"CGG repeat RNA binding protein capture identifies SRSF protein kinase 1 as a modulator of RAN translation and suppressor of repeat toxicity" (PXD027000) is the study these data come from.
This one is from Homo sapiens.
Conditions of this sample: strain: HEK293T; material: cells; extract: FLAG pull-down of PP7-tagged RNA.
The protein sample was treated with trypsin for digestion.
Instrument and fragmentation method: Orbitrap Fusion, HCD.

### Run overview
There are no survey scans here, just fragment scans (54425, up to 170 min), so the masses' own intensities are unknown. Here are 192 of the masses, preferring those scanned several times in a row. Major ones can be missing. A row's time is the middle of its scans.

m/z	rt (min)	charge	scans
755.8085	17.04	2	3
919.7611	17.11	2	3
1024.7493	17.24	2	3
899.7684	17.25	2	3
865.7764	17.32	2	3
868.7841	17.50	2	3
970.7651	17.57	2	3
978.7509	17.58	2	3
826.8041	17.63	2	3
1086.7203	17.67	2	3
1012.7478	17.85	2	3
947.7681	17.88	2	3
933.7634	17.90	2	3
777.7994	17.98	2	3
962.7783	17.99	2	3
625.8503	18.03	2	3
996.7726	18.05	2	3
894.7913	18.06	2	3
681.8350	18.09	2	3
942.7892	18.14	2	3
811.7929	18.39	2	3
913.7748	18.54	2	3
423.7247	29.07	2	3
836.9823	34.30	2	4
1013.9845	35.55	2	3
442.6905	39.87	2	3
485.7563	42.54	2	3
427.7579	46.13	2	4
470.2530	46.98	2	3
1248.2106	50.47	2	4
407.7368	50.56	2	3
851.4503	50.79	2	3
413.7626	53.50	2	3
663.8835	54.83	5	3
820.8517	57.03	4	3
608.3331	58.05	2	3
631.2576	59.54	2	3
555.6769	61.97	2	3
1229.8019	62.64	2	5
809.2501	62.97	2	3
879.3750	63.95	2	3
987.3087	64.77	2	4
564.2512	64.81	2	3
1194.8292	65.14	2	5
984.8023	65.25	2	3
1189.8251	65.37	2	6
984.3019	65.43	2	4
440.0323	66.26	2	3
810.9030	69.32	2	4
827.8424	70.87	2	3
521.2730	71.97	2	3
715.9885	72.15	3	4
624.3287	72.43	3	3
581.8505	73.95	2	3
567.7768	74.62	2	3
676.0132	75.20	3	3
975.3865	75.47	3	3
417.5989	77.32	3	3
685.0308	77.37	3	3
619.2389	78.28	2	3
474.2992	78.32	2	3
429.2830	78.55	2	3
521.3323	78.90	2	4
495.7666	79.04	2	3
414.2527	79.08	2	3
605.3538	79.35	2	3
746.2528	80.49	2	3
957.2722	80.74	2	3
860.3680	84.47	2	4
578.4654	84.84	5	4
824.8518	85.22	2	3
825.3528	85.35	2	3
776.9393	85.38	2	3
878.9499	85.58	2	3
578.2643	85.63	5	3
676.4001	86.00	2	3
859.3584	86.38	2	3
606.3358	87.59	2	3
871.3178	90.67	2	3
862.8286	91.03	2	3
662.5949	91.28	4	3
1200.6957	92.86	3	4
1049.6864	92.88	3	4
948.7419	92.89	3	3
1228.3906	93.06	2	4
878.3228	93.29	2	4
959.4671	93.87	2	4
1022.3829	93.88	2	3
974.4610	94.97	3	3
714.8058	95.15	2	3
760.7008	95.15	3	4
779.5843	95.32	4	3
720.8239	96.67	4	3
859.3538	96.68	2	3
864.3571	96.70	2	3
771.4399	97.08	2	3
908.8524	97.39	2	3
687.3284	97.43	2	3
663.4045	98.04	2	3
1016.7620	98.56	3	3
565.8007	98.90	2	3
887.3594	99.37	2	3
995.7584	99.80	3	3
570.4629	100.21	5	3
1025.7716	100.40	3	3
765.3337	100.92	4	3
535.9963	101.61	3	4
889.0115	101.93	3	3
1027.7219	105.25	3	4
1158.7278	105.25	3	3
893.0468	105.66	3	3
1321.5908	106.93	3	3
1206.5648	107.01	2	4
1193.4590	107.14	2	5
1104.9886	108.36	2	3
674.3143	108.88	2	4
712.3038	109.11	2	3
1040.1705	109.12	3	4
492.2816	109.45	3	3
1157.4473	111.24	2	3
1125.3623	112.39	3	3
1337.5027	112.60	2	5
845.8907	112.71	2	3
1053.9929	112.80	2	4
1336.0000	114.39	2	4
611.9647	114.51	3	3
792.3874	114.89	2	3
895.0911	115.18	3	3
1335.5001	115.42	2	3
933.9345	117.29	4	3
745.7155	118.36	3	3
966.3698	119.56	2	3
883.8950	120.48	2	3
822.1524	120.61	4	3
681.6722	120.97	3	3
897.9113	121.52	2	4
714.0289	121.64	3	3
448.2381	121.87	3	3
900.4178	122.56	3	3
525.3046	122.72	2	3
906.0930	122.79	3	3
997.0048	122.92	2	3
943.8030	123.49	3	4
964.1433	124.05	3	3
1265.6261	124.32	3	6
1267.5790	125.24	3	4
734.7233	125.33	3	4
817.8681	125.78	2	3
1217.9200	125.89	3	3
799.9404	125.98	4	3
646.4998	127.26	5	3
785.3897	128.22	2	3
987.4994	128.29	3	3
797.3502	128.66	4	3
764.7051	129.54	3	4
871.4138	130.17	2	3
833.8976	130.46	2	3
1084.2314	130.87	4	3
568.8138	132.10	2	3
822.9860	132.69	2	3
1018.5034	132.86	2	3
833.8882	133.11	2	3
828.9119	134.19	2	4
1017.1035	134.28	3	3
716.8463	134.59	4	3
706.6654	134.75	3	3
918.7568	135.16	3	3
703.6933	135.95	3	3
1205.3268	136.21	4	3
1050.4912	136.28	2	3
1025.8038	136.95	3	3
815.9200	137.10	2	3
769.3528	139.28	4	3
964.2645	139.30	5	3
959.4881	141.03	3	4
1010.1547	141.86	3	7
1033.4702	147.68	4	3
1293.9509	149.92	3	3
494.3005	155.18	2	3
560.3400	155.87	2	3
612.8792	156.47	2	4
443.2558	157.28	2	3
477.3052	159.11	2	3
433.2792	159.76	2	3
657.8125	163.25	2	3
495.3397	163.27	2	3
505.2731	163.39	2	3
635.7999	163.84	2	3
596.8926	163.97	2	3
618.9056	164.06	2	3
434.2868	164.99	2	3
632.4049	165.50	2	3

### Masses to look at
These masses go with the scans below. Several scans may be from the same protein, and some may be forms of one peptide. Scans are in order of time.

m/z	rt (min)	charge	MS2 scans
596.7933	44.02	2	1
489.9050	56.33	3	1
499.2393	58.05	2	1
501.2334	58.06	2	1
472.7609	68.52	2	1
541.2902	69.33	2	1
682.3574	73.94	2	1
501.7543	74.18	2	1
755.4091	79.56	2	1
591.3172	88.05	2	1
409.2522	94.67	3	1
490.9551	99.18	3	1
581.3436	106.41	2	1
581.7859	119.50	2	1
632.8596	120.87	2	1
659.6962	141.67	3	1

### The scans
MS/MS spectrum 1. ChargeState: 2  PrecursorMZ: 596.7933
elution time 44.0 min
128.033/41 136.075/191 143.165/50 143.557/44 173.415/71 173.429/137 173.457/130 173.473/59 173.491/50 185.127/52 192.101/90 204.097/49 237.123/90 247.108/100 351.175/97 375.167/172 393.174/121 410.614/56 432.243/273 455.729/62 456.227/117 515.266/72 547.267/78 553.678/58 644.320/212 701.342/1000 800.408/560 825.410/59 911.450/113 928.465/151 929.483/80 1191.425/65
Best hit: YTQVGPDHNR[+6.0201], 99%
Peak identities:
- y3, 432.24
- y4, 547.27
- y5, 644.32
- y6, 701.34
- y6 2+, 351.18
- y7, 800.41
- y8, 928.47
- y9 2+, 515.27
- b3, 393.17
- y8-NH3, 911.45
- y8-H2O 2+, 455.73
- y8-NH3 2+, 456.23
- b2-H2O, 247.11
- b3-H2O, 375.17
- a2, 237.12
- imm Y, 136.08

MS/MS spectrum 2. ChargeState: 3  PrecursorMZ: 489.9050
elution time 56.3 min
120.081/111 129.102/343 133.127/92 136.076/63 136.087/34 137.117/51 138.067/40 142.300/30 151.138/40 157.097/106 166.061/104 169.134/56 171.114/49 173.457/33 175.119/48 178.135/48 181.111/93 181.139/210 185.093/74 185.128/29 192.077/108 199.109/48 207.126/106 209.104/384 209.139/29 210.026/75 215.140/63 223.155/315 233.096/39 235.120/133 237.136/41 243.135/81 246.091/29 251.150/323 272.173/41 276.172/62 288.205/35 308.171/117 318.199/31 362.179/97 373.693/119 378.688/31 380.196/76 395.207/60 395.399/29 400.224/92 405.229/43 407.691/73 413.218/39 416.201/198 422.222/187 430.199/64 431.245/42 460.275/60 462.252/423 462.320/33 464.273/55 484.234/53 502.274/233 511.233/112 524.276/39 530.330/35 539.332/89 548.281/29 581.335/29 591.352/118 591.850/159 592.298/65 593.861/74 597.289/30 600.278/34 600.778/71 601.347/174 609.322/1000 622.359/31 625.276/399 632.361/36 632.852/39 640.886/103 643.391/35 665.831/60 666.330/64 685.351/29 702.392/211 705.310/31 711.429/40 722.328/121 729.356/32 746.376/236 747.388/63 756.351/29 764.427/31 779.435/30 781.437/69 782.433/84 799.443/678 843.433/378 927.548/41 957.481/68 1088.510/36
Best hit: HLEMNPHFGSHR[+6.0201], 99%
Peak identities:
- y1, 181.14
- y2, 318.20
- y3, 405.23
- y4, 462.25
- y5, 609.32
- y6, 746.38
- y6 2+, 373.69
- y7, 843.43
- y7 2+, 422.22
- y8, 957.48
- y9, 1088.51
- y11 2+, 665.83
- b2, 251.15
- b3, 380.20
- b4, 511.23
- b5, 625.28
- b6, 722.33
- b7 2+, 430.20
- y5-NH3, 592.30
- y6-NH3, 729.36
- y7-H2O 2+, 413.22
- y10-H2O 2+, 600.28
- y10-NH3 2+, 600.78
- b3-H2O, 362.18
- b6-NH3, 705.31
- a2, 223.16
- parent-NH3 3+, 484.23
- int. LE-CO, 215.14
- int. PH, 235.12
- int. LE, 243.14
- int. MN, 246.09
- imm F, 120.08
- y11 2+ 13C, 666.33

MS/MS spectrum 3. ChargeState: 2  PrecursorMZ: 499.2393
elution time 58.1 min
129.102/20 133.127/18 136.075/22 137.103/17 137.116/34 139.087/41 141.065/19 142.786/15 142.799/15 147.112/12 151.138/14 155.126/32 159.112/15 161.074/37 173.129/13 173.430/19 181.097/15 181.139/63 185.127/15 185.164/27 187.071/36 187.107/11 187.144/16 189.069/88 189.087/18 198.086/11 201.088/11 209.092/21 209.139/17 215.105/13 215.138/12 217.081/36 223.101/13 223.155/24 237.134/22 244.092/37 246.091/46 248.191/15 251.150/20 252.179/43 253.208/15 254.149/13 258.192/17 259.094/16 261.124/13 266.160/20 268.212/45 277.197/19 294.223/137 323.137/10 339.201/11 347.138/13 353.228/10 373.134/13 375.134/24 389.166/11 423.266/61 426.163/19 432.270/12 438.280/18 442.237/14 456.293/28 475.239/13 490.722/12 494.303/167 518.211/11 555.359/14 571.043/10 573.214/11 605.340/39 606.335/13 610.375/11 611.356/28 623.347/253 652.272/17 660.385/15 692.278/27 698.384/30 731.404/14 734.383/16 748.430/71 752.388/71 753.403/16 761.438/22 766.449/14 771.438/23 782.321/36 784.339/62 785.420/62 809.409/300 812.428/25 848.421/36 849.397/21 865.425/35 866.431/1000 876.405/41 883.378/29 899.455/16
Best hit: MGGEEAEIR[+6.0201], 99%
Peak identities:
- y1, 181.14
- y2, 294.22
- y3, 423.27
- y4, 494.30
- y5, 623.35
- y6, 752.39
- y7, 809.41
- y8, 866.43
- b2, 189.07
- b3, 246.09
- b4, 375.13
- y2-NH3, 277.20
- y5-H2O, 605.34
- y6-H2O, 734.38
- y8-H2O, 848.42
- a2, 161.07
- a4, 347.14
- parent-NH3 2+, 490.72
- int. GE, 187.07
- int. EA, 201.09
- int. GGE, 244.09
- int. EE, 259.09
- int. GGEE, 373.13

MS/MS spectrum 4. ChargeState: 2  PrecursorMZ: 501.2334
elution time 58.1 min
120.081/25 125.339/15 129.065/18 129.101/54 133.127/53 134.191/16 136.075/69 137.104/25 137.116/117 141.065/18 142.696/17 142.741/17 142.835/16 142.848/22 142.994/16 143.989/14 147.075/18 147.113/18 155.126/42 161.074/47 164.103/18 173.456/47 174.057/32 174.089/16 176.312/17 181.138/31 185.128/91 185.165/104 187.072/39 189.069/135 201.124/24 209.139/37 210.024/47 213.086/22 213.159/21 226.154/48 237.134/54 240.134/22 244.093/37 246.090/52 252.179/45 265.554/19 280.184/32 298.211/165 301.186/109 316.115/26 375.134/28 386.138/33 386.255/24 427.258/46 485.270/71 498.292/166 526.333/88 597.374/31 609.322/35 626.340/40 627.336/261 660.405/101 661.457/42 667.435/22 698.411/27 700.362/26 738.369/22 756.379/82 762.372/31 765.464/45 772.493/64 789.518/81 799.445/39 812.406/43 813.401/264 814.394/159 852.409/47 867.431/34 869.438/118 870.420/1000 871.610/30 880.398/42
Against scan 3, this peptide measures about 3.99 Da heavier. Shared peaks include scan 3's b2, b3 and b4. Moved by the same mass: scan 3's y1 to 185.13, y2 to 298.21, y3 to 427.26, y4 to 498.29, y5 to 627.34.
Best hit: MGGEEAEIR[+10.0083], 99%
Peak identities:
- y1, 185.13
- y2, 298.21
- y3, 427.26
- y4, 498.29
- y5, 627.34
- y6, 756.38
- y7, 813.40
- y8, 870.42
- b2, 189.07
- b3, 246.09
- b4, 375.13
- y5-H2O, 609.32
- y6-H2O, 738.37
- y8-H2O, 852.41
- a2, 161.07
- int. GE, 187.07
- int. GGE, 244.09
- int. GEE, 316.12

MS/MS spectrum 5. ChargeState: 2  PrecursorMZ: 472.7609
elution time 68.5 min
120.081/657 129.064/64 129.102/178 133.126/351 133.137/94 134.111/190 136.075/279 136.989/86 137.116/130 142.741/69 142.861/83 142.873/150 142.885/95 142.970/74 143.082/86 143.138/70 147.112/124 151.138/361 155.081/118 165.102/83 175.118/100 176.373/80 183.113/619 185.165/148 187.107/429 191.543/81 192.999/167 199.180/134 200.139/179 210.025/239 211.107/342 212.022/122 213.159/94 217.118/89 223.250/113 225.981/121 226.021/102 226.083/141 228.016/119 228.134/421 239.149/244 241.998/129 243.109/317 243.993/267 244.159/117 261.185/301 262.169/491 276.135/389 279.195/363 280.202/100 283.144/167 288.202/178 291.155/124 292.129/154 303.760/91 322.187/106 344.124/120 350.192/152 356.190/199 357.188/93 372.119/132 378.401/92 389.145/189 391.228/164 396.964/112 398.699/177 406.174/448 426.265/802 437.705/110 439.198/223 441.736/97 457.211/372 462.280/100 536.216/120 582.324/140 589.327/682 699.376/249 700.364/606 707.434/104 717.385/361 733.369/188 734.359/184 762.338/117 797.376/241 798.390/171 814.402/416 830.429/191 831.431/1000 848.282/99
Best hit: LNQYFQK[+4.0251], 99%
Peak identities:
- y1, 151.14
- y2, 279.20
- y3, 426.27
- y4, 589.33
- y5, 717.39
- y6, 831.43
- b2, 228.13
- b3, 356.19
- y1-H2O, 133.13
- y1-NH3, 134.11
- y2-H2O, 261.19
- y2-NH3, 262.17
- y5-NH3, 700.36
- y6-NH3, 814.40
- b2-NH3, 211.11
- a2, 200.14
- int. NQY, 406.17
- int. QYF, 439.20
- imm F, 120.08
- imm Y, 136.08

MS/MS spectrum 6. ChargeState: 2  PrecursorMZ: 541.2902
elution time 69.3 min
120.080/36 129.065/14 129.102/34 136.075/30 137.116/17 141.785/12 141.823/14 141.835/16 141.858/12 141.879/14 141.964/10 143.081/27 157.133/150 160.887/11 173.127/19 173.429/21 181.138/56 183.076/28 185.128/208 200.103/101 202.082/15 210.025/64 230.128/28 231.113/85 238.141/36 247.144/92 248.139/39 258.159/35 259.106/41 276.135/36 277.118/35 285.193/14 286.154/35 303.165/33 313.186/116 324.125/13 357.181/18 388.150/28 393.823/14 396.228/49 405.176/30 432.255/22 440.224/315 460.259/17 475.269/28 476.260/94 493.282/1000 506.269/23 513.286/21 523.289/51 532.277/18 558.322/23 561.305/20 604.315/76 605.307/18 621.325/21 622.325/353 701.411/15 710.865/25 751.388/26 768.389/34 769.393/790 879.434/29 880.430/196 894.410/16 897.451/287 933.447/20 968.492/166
Best hit: LAQFEPSQR[+6.0201], 99%
Peak identities:
- y1, 181.14
- y3, 396.23
- y4, 493.28
- y4 2+, 247.14
- y5, 622.33
- y6, 769.39
- y7, 897.45
- y8, 968.49
- b2, 185.13
- b3, 313.19
- b4, 460.26
- y4-H2O, 475.27
- y4-NH3, 476.26
- y4-H2O 2+, 238.14
- y5-H2O, 604.32
- y6-H2O, 751.39
- y7-H2O, 879.43
- y7-NH3, 880.43
- y7-H2O 2+, 440.22
- a2, 157.13
- a3, 285.19
- parent-H2O 2+, 532.28
- int. AQ, 200.10
- int. QF-CO, 248.14
- int. FE-H2O, 259.11
- int. QF, 276.14
- int. FE, 277.12
- int. QFE, 405.18
- imm F, 120.08

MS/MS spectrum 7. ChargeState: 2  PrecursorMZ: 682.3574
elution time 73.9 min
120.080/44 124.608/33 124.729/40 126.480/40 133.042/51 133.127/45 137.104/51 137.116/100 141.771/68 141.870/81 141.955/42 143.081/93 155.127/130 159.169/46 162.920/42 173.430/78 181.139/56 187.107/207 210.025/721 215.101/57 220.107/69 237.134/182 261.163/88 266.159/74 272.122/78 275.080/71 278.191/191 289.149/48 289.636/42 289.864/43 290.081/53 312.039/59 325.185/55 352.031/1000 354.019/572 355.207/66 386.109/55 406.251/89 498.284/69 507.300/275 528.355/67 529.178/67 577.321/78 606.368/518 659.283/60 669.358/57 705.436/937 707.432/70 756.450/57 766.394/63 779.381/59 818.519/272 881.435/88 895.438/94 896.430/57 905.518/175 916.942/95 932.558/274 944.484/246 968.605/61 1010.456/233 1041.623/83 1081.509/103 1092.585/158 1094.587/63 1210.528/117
Best hit: AAEC[+57.0215]NIVVTQPR[+6.0201], 99%
Peak identities:
- y1, 181.14
- y2, 278.19
- y3, 406.25
- y4, 507.30
- y5, 606.37
- y6, 705.44
- y7, 818.52
- y8, 932.56
- y9, 1092.59
- b2, 143.08
- b3, 272.12
- b6, 659.28
- y2-NH3, 261.16
- b5-NH3, 529.18
- imm C(cam), 133.04

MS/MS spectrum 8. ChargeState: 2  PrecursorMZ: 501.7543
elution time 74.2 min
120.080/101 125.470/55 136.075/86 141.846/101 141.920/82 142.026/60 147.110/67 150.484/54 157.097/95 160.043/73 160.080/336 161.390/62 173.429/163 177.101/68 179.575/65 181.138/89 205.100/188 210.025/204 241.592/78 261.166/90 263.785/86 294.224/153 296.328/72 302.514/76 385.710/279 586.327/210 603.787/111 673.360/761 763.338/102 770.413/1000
Best hit: MTPSYEIR[+6.0201], 99%
Peak identities:
- y1, 181.14
- y2, 294.22
- y4, 586.33
- y5, 673.36
- y6, 770.41
- y6 2+, 385.71
- a2, 205.10
- imm Y, 136.08

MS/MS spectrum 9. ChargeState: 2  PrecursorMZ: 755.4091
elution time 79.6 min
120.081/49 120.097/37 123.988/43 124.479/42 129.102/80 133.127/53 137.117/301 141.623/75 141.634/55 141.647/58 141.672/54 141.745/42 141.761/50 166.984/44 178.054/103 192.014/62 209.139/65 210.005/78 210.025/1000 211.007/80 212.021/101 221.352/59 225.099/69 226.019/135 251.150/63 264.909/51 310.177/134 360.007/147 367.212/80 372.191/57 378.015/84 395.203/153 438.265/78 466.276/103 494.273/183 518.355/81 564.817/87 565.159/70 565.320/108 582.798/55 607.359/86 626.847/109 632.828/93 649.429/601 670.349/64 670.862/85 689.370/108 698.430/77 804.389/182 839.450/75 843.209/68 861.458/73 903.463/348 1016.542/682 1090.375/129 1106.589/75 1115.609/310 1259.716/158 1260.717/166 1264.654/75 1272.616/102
Best hit: GISHVIVDEIHER[+6.0201], 99%
Peak identities:
- y2, 310.18
- y5, 689.37
- y6, 804.39
- y7, 903.46
- y8, 1016.54
- y9, 1115.61
- y10 2+, 626.85
- y11 2+, 670.35
- b4, 395.20
- b5, 494.27
- b6, 607.36
- a5, 466.28

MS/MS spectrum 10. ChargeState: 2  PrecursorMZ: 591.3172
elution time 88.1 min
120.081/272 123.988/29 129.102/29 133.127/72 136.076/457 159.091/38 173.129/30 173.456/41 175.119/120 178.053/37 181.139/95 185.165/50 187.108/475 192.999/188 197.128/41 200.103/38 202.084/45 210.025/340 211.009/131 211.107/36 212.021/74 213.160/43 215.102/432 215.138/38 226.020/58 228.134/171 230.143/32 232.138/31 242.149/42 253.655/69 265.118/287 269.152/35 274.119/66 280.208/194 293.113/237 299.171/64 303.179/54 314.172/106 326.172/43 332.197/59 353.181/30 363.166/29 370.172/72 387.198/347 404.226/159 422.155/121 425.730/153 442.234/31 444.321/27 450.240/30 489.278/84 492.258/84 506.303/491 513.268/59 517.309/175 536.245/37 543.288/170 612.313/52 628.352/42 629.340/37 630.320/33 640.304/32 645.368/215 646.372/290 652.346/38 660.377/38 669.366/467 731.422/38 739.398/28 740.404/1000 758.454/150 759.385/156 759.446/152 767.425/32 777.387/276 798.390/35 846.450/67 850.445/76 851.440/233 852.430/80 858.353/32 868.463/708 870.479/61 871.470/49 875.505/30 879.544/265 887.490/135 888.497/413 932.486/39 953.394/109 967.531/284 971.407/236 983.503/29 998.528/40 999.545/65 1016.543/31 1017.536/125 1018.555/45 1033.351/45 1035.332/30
Best hit: DVVQAYPEVR[+6.0201], 99%
Peak identities:
- y1, 181.14
- y2, 280.21
- y4, 506.30
- y5, 669.37
- y6, 740.40
- y7, 868.46
- y8, 967.53
- b2, 215.10
- b3, 314.17
- b4, 442.23
- b5, 513.27
- y4-NH3, 489.28
- y5-NH3, 652.35
- y7-H2O, 850.45
- y7-NH3, 851.44
- y7-H2O 2+, 425.73
- a2, 187.11
- int. QA, 200.10
- int. VQ, 228.13
- int. VQA, 299.17
- int. PEV, 326.17
- int. QAY, 363.17
- imm Y, 136.08

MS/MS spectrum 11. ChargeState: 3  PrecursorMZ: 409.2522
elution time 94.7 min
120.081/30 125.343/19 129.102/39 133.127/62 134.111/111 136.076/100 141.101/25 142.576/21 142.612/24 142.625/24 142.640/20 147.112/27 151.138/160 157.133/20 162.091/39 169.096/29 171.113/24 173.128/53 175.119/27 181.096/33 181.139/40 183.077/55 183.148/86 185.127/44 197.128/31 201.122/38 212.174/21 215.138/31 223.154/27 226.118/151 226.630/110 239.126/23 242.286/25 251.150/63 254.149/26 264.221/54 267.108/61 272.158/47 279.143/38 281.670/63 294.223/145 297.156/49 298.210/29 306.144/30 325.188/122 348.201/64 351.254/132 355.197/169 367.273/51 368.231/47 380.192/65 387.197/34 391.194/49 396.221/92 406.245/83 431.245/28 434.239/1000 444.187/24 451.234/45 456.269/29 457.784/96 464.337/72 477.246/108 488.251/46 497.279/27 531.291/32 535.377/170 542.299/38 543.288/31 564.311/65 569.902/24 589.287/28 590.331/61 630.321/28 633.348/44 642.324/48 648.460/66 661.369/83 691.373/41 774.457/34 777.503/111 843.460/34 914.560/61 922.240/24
Best hit: TPLHEIALSIK[+4.0251], 99%
Peak identities:
- y1, 151.14
- y2, 264.22
- y3, 351.25
- y4, 464.34
- y5, 535.38
- y6, 648.46
- y7, 777.50
- y8, 914.56
- y8 2+, 457.78
- b6, 691.37
- y1-H2O, 133.13
- y1-NH3, 134.11
- b2-H2O, 181.10
- b4-H2O, 431.25
- a2, 171.11
- int. ALS-H2O, 254.15
- int. ALS, 272.16
- int. PLH, 348.20
- int. LHE, 380.19
- int. PLHE, 477.25
- int. PLHEI, 590.33
- int. PLHEIA, 661.37

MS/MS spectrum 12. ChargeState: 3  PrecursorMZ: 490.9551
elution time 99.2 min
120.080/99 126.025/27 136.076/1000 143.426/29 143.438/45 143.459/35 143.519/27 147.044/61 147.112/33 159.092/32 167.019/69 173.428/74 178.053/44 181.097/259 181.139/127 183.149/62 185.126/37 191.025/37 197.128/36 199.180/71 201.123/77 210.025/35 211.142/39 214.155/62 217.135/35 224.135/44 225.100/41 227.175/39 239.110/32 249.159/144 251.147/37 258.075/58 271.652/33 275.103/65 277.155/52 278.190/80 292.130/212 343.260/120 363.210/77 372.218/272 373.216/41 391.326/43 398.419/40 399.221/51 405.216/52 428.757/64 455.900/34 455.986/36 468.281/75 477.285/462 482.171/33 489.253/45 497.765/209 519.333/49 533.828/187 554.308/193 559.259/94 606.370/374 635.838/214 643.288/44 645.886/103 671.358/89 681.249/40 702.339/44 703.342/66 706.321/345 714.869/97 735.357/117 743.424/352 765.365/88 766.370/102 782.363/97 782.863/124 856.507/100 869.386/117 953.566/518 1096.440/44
Best hit: YQILPLHSQIPR[+6.0201], 99%
Peak identities:
- y1, 181.14
- y2, 278.19
- y4, 519.33
- y5, 606.37
- y6, 743.42
- y6 2+, 372.22
- y7, 856.51
- y7 2+, 428.76
- y8, 953.57
- y8 2+, 477.29
- y9 2+, 533.83
- b2, 292.13
- b3, 405.22
- y6-H2O 2+, 363.21
- y8-H2O 2+, 468.28
- y11-NH3 2+, 645.89
- b2-NH3, 275.10
- int. LP-CO, 183.15
- int. IL-CO, 199.18
- int. LP, 211.14
- int. HS, 225.10
- int. IL, 227.18
- imm Y, 136.08

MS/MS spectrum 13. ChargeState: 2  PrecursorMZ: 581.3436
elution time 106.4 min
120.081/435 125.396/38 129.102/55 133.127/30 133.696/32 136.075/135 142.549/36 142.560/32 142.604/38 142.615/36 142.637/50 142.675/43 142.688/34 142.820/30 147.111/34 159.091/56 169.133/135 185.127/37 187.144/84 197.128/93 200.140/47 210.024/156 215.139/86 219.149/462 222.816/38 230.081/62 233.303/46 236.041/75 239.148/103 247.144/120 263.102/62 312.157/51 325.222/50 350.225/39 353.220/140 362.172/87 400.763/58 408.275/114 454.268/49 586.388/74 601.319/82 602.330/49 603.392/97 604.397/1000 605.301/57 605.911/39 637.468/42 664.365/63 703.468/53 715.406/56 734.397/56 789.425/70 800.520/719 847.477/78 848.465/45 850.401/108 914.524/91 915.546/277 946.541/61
Best hit: VFDPVPVGVTK[+4.0251], 99%
Peak identities:
- y4, 408.28
- y6, 604.40
- y7, 703.47
- y8, 800.52
- y8 2+, 400.76
- y9, 915.55
- b2, 247.14
- b3, 362.17
- y1-H2O, 133.13
- y6-H2O, 586.39
- a2, 219.15
- int. PV-CO, 169.13
- int. PV, 197.13
- int. FD, 263.10
- int. DPV, 312.16
- int. VPVG, 353.22
- int. PVGVT, 454.27
- imm F, 120.08

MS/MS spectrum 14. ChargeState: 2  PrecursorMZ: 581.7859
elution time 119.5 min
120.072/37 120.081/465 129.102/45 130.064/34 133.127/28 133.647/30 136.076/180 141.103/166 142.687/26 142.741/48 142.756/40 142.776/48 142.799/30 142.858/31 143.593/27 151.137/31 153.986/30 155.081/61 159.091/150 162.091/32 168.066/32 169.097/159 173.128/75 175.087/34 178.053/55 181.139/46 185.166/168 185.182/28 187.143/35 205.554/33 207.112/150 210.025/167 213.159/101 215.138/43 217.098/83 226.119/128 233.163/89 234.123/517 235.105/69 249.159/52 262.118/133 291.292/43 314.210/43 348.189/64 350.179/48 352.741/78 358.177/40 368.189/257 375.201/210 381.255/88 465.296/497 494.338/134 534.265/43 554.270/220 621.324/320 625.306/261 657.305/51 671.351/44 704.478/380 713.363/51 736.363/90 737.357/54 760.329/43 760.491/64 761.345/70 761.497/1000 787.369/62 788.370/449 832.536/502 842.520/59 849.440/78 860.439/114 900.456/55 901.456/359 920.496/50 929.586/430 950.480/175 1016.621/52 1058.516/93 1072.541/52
Best hit: NFLYAWC[+57.0215]GK[+4.0251], 99%
Peak identities:
- y1, 151.14
- y3, 368.19
- y4, 554.27
- y5, 625.31
- y6, 788.37
- y7, 901.46
- b2, 262.12
- b3, 375.20
- y1-H2O, 133.13
- y3-H2O, 350.18
- b3-NH3, 358.18
- a2, 234.12
- int. LYA, 348.19
- imm F, 120.08
- imm Y, 136.08
- imm W, 159.09

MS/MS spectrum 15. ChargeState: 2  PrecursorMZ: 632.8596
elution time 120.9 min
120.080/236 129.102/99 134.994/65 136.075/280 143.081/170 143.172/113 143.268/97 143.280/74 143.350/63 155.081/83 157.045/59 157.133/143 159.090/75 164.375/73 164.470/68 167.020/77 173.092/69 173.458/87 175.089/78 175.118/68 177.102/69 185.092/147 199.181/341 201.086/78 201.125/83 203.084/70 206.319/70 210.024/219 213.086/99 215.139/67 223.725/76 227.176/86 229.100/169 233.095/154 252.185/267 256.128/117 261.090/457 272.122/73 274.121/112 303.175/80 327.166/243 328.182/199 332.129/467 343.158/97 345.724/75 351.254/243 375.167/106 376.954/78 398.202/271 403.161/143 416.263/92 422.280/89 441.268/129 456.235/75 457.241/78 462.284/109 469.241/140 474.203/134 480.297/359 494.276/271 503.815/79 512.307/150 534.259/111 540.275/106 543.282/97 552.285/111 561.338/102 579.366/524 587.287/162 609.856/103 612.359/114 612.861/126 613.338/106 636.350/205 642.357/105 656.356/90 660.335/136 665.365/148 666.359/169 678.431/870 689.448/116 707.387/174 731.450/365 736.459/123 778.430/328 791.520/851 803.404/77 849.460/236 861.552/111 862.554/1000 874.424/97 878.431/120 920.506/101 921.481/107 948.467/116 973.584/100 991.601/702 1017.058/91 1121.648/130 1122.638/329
Best hit: AAMEALVVEVTK[+4.0251], 99%
Peak identities:
- y2, 252.19
- y3, 351.25
- y4, 480.30
- y5, 579.37
- y6, 678.43
- y7, 791.52
- y8, 862.55
- y9, 991.60
- y10, 1122.64
- b2, 143.08
- b3, 274.12
- b4, 403.16
- b5, 474.20
- b6, 587.29
- y4-H2O, 462.28
- y9-H2O, 973.58
- a4, 375.17
- int. AME, 332.13
- int. LVVE, 441.27

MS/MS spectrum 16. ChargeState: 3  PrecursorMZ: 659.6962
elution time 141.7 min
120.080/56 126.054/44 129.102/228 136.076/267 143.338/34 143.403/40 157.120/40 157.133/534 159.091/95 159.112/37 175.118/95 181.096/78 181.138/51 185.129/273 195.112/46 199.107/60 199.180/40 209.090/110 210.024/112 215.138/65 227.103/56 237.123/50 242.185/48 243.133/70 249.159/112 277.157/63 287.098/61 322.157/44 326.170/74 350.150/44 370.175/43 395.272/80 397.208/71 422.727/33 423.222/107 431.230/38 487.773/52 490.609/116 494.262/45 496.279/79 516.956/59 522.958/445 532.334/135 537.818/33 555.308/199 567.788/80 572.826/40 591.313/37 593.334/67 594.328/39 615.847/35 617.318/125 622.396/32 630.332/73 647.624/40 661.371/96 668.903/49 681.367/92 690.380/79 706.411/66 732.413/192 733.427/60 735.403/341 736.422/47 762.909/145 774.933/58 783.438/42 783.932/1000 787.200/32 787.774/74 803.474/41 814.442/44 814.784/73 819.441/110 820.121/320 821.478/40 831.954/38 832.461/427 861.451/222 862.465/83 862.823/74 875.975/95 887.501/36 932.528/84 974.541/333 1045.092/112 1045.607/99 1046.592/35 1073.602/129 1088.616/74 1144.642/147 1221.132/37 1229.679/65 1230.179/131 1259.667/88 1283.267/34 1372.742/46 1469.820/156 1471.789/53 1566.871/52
Best hit: AIEPPPLDAVIEAEHTLR[+6.0201], 99%
Peak identities:
- y1, 181.14
- y3, 395.27
- y4, 532.33
- y5, 661.37
- y6, 732.41
- y7, 861.45
- y7 2+, 431.23
- y8, 974.54
- y8 2+, 487.77
- y9, 1073.60
- y10, 1144.64
- y10 2+, 572.83
- y11, 1259.67
- y11 2+, 630.33
- y12, 1372.74
- y13, 1469.82
- y13 2+, 735.40
- y14, 1566.87
- y14 2+, 783.93
- y15 2+, 832.46
- y15 3+, 555.31
- b2, 185.13
- y14-H2O 2+, 774.93
- a2, 157.13
- int. PP, 195.11
- int. EP-CO, 199.11
- int. EP-H2O, 209.09
- int. TL, 215.14
- int. EP, 227.10
- int. IE, 243.13
- int. PLD, 326.17
- int. PLDA, 397.21
- int. PPLD, 423.22
- int. PPLDA, 494.26
- int. PLDAV, 496.28
- int. PPPLDA, 591.31

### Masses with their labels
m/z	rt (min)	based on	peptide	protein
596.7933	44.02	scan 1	YTQVGPDHNR[+6.0201]	DHX9
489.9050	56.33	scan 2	HLEMNPHFGSHR[+6.0201]	DHX9
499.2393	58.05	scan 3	MGGEEAEIR[+6.0201]	DHX9
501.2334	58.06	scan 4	MGGEEAEIR[+10.0083]	DHX9
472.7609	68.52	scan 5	LNQYFQK[+4.0251]	DHX9
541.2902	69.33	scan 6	LAQFEPSQR[+6.0201]	DHX9
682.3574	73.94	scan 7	AAEC[+57.0215]NIVVTQPR[+6.0201]	DHX9
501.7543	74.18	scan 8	MTPSYEIR[+6.0201]	DHX9
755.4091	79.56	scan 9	GISHVIVDEIHER[+6.0201]	DHX9
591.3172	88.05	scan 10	DVVQAYPEVR[+6.0201]	DHX9
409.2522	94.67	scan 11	TPLHEIALSIK[+4.0251]	DHX9
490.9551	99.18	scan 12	YQILPLHSQIPR[+6.0201]	DHX9
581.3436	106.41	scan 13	VFDPVPVGVTK[+4.0251]	DHX9
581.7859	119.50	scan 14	NFLYAWC[+57.0215]GK[+4.0251]	DHX9
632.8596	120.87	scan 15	AAMEALVVEVTK[+4.0251]	DHX9
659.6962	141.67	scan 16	AIEPPPLDAVIEAEHTLR[+6.0201]	DHX9

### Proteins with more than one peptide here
- Scans 1, 2, 3, 4, 5, 6, 7, 8, 9, 10, 11, 12, 13, 14, 15 and 16: 15 peptides of ATP-dependent RNA helicase A (DHX9, Q08211). These scans cover residues 6-14, 17-24, 185-191, 200-209, 315-323, 435-446, 504-516, 529-538, 669-692, 698-708, 796-806, 820-837, 930-938 and 1105-1116 of its 1270 residues.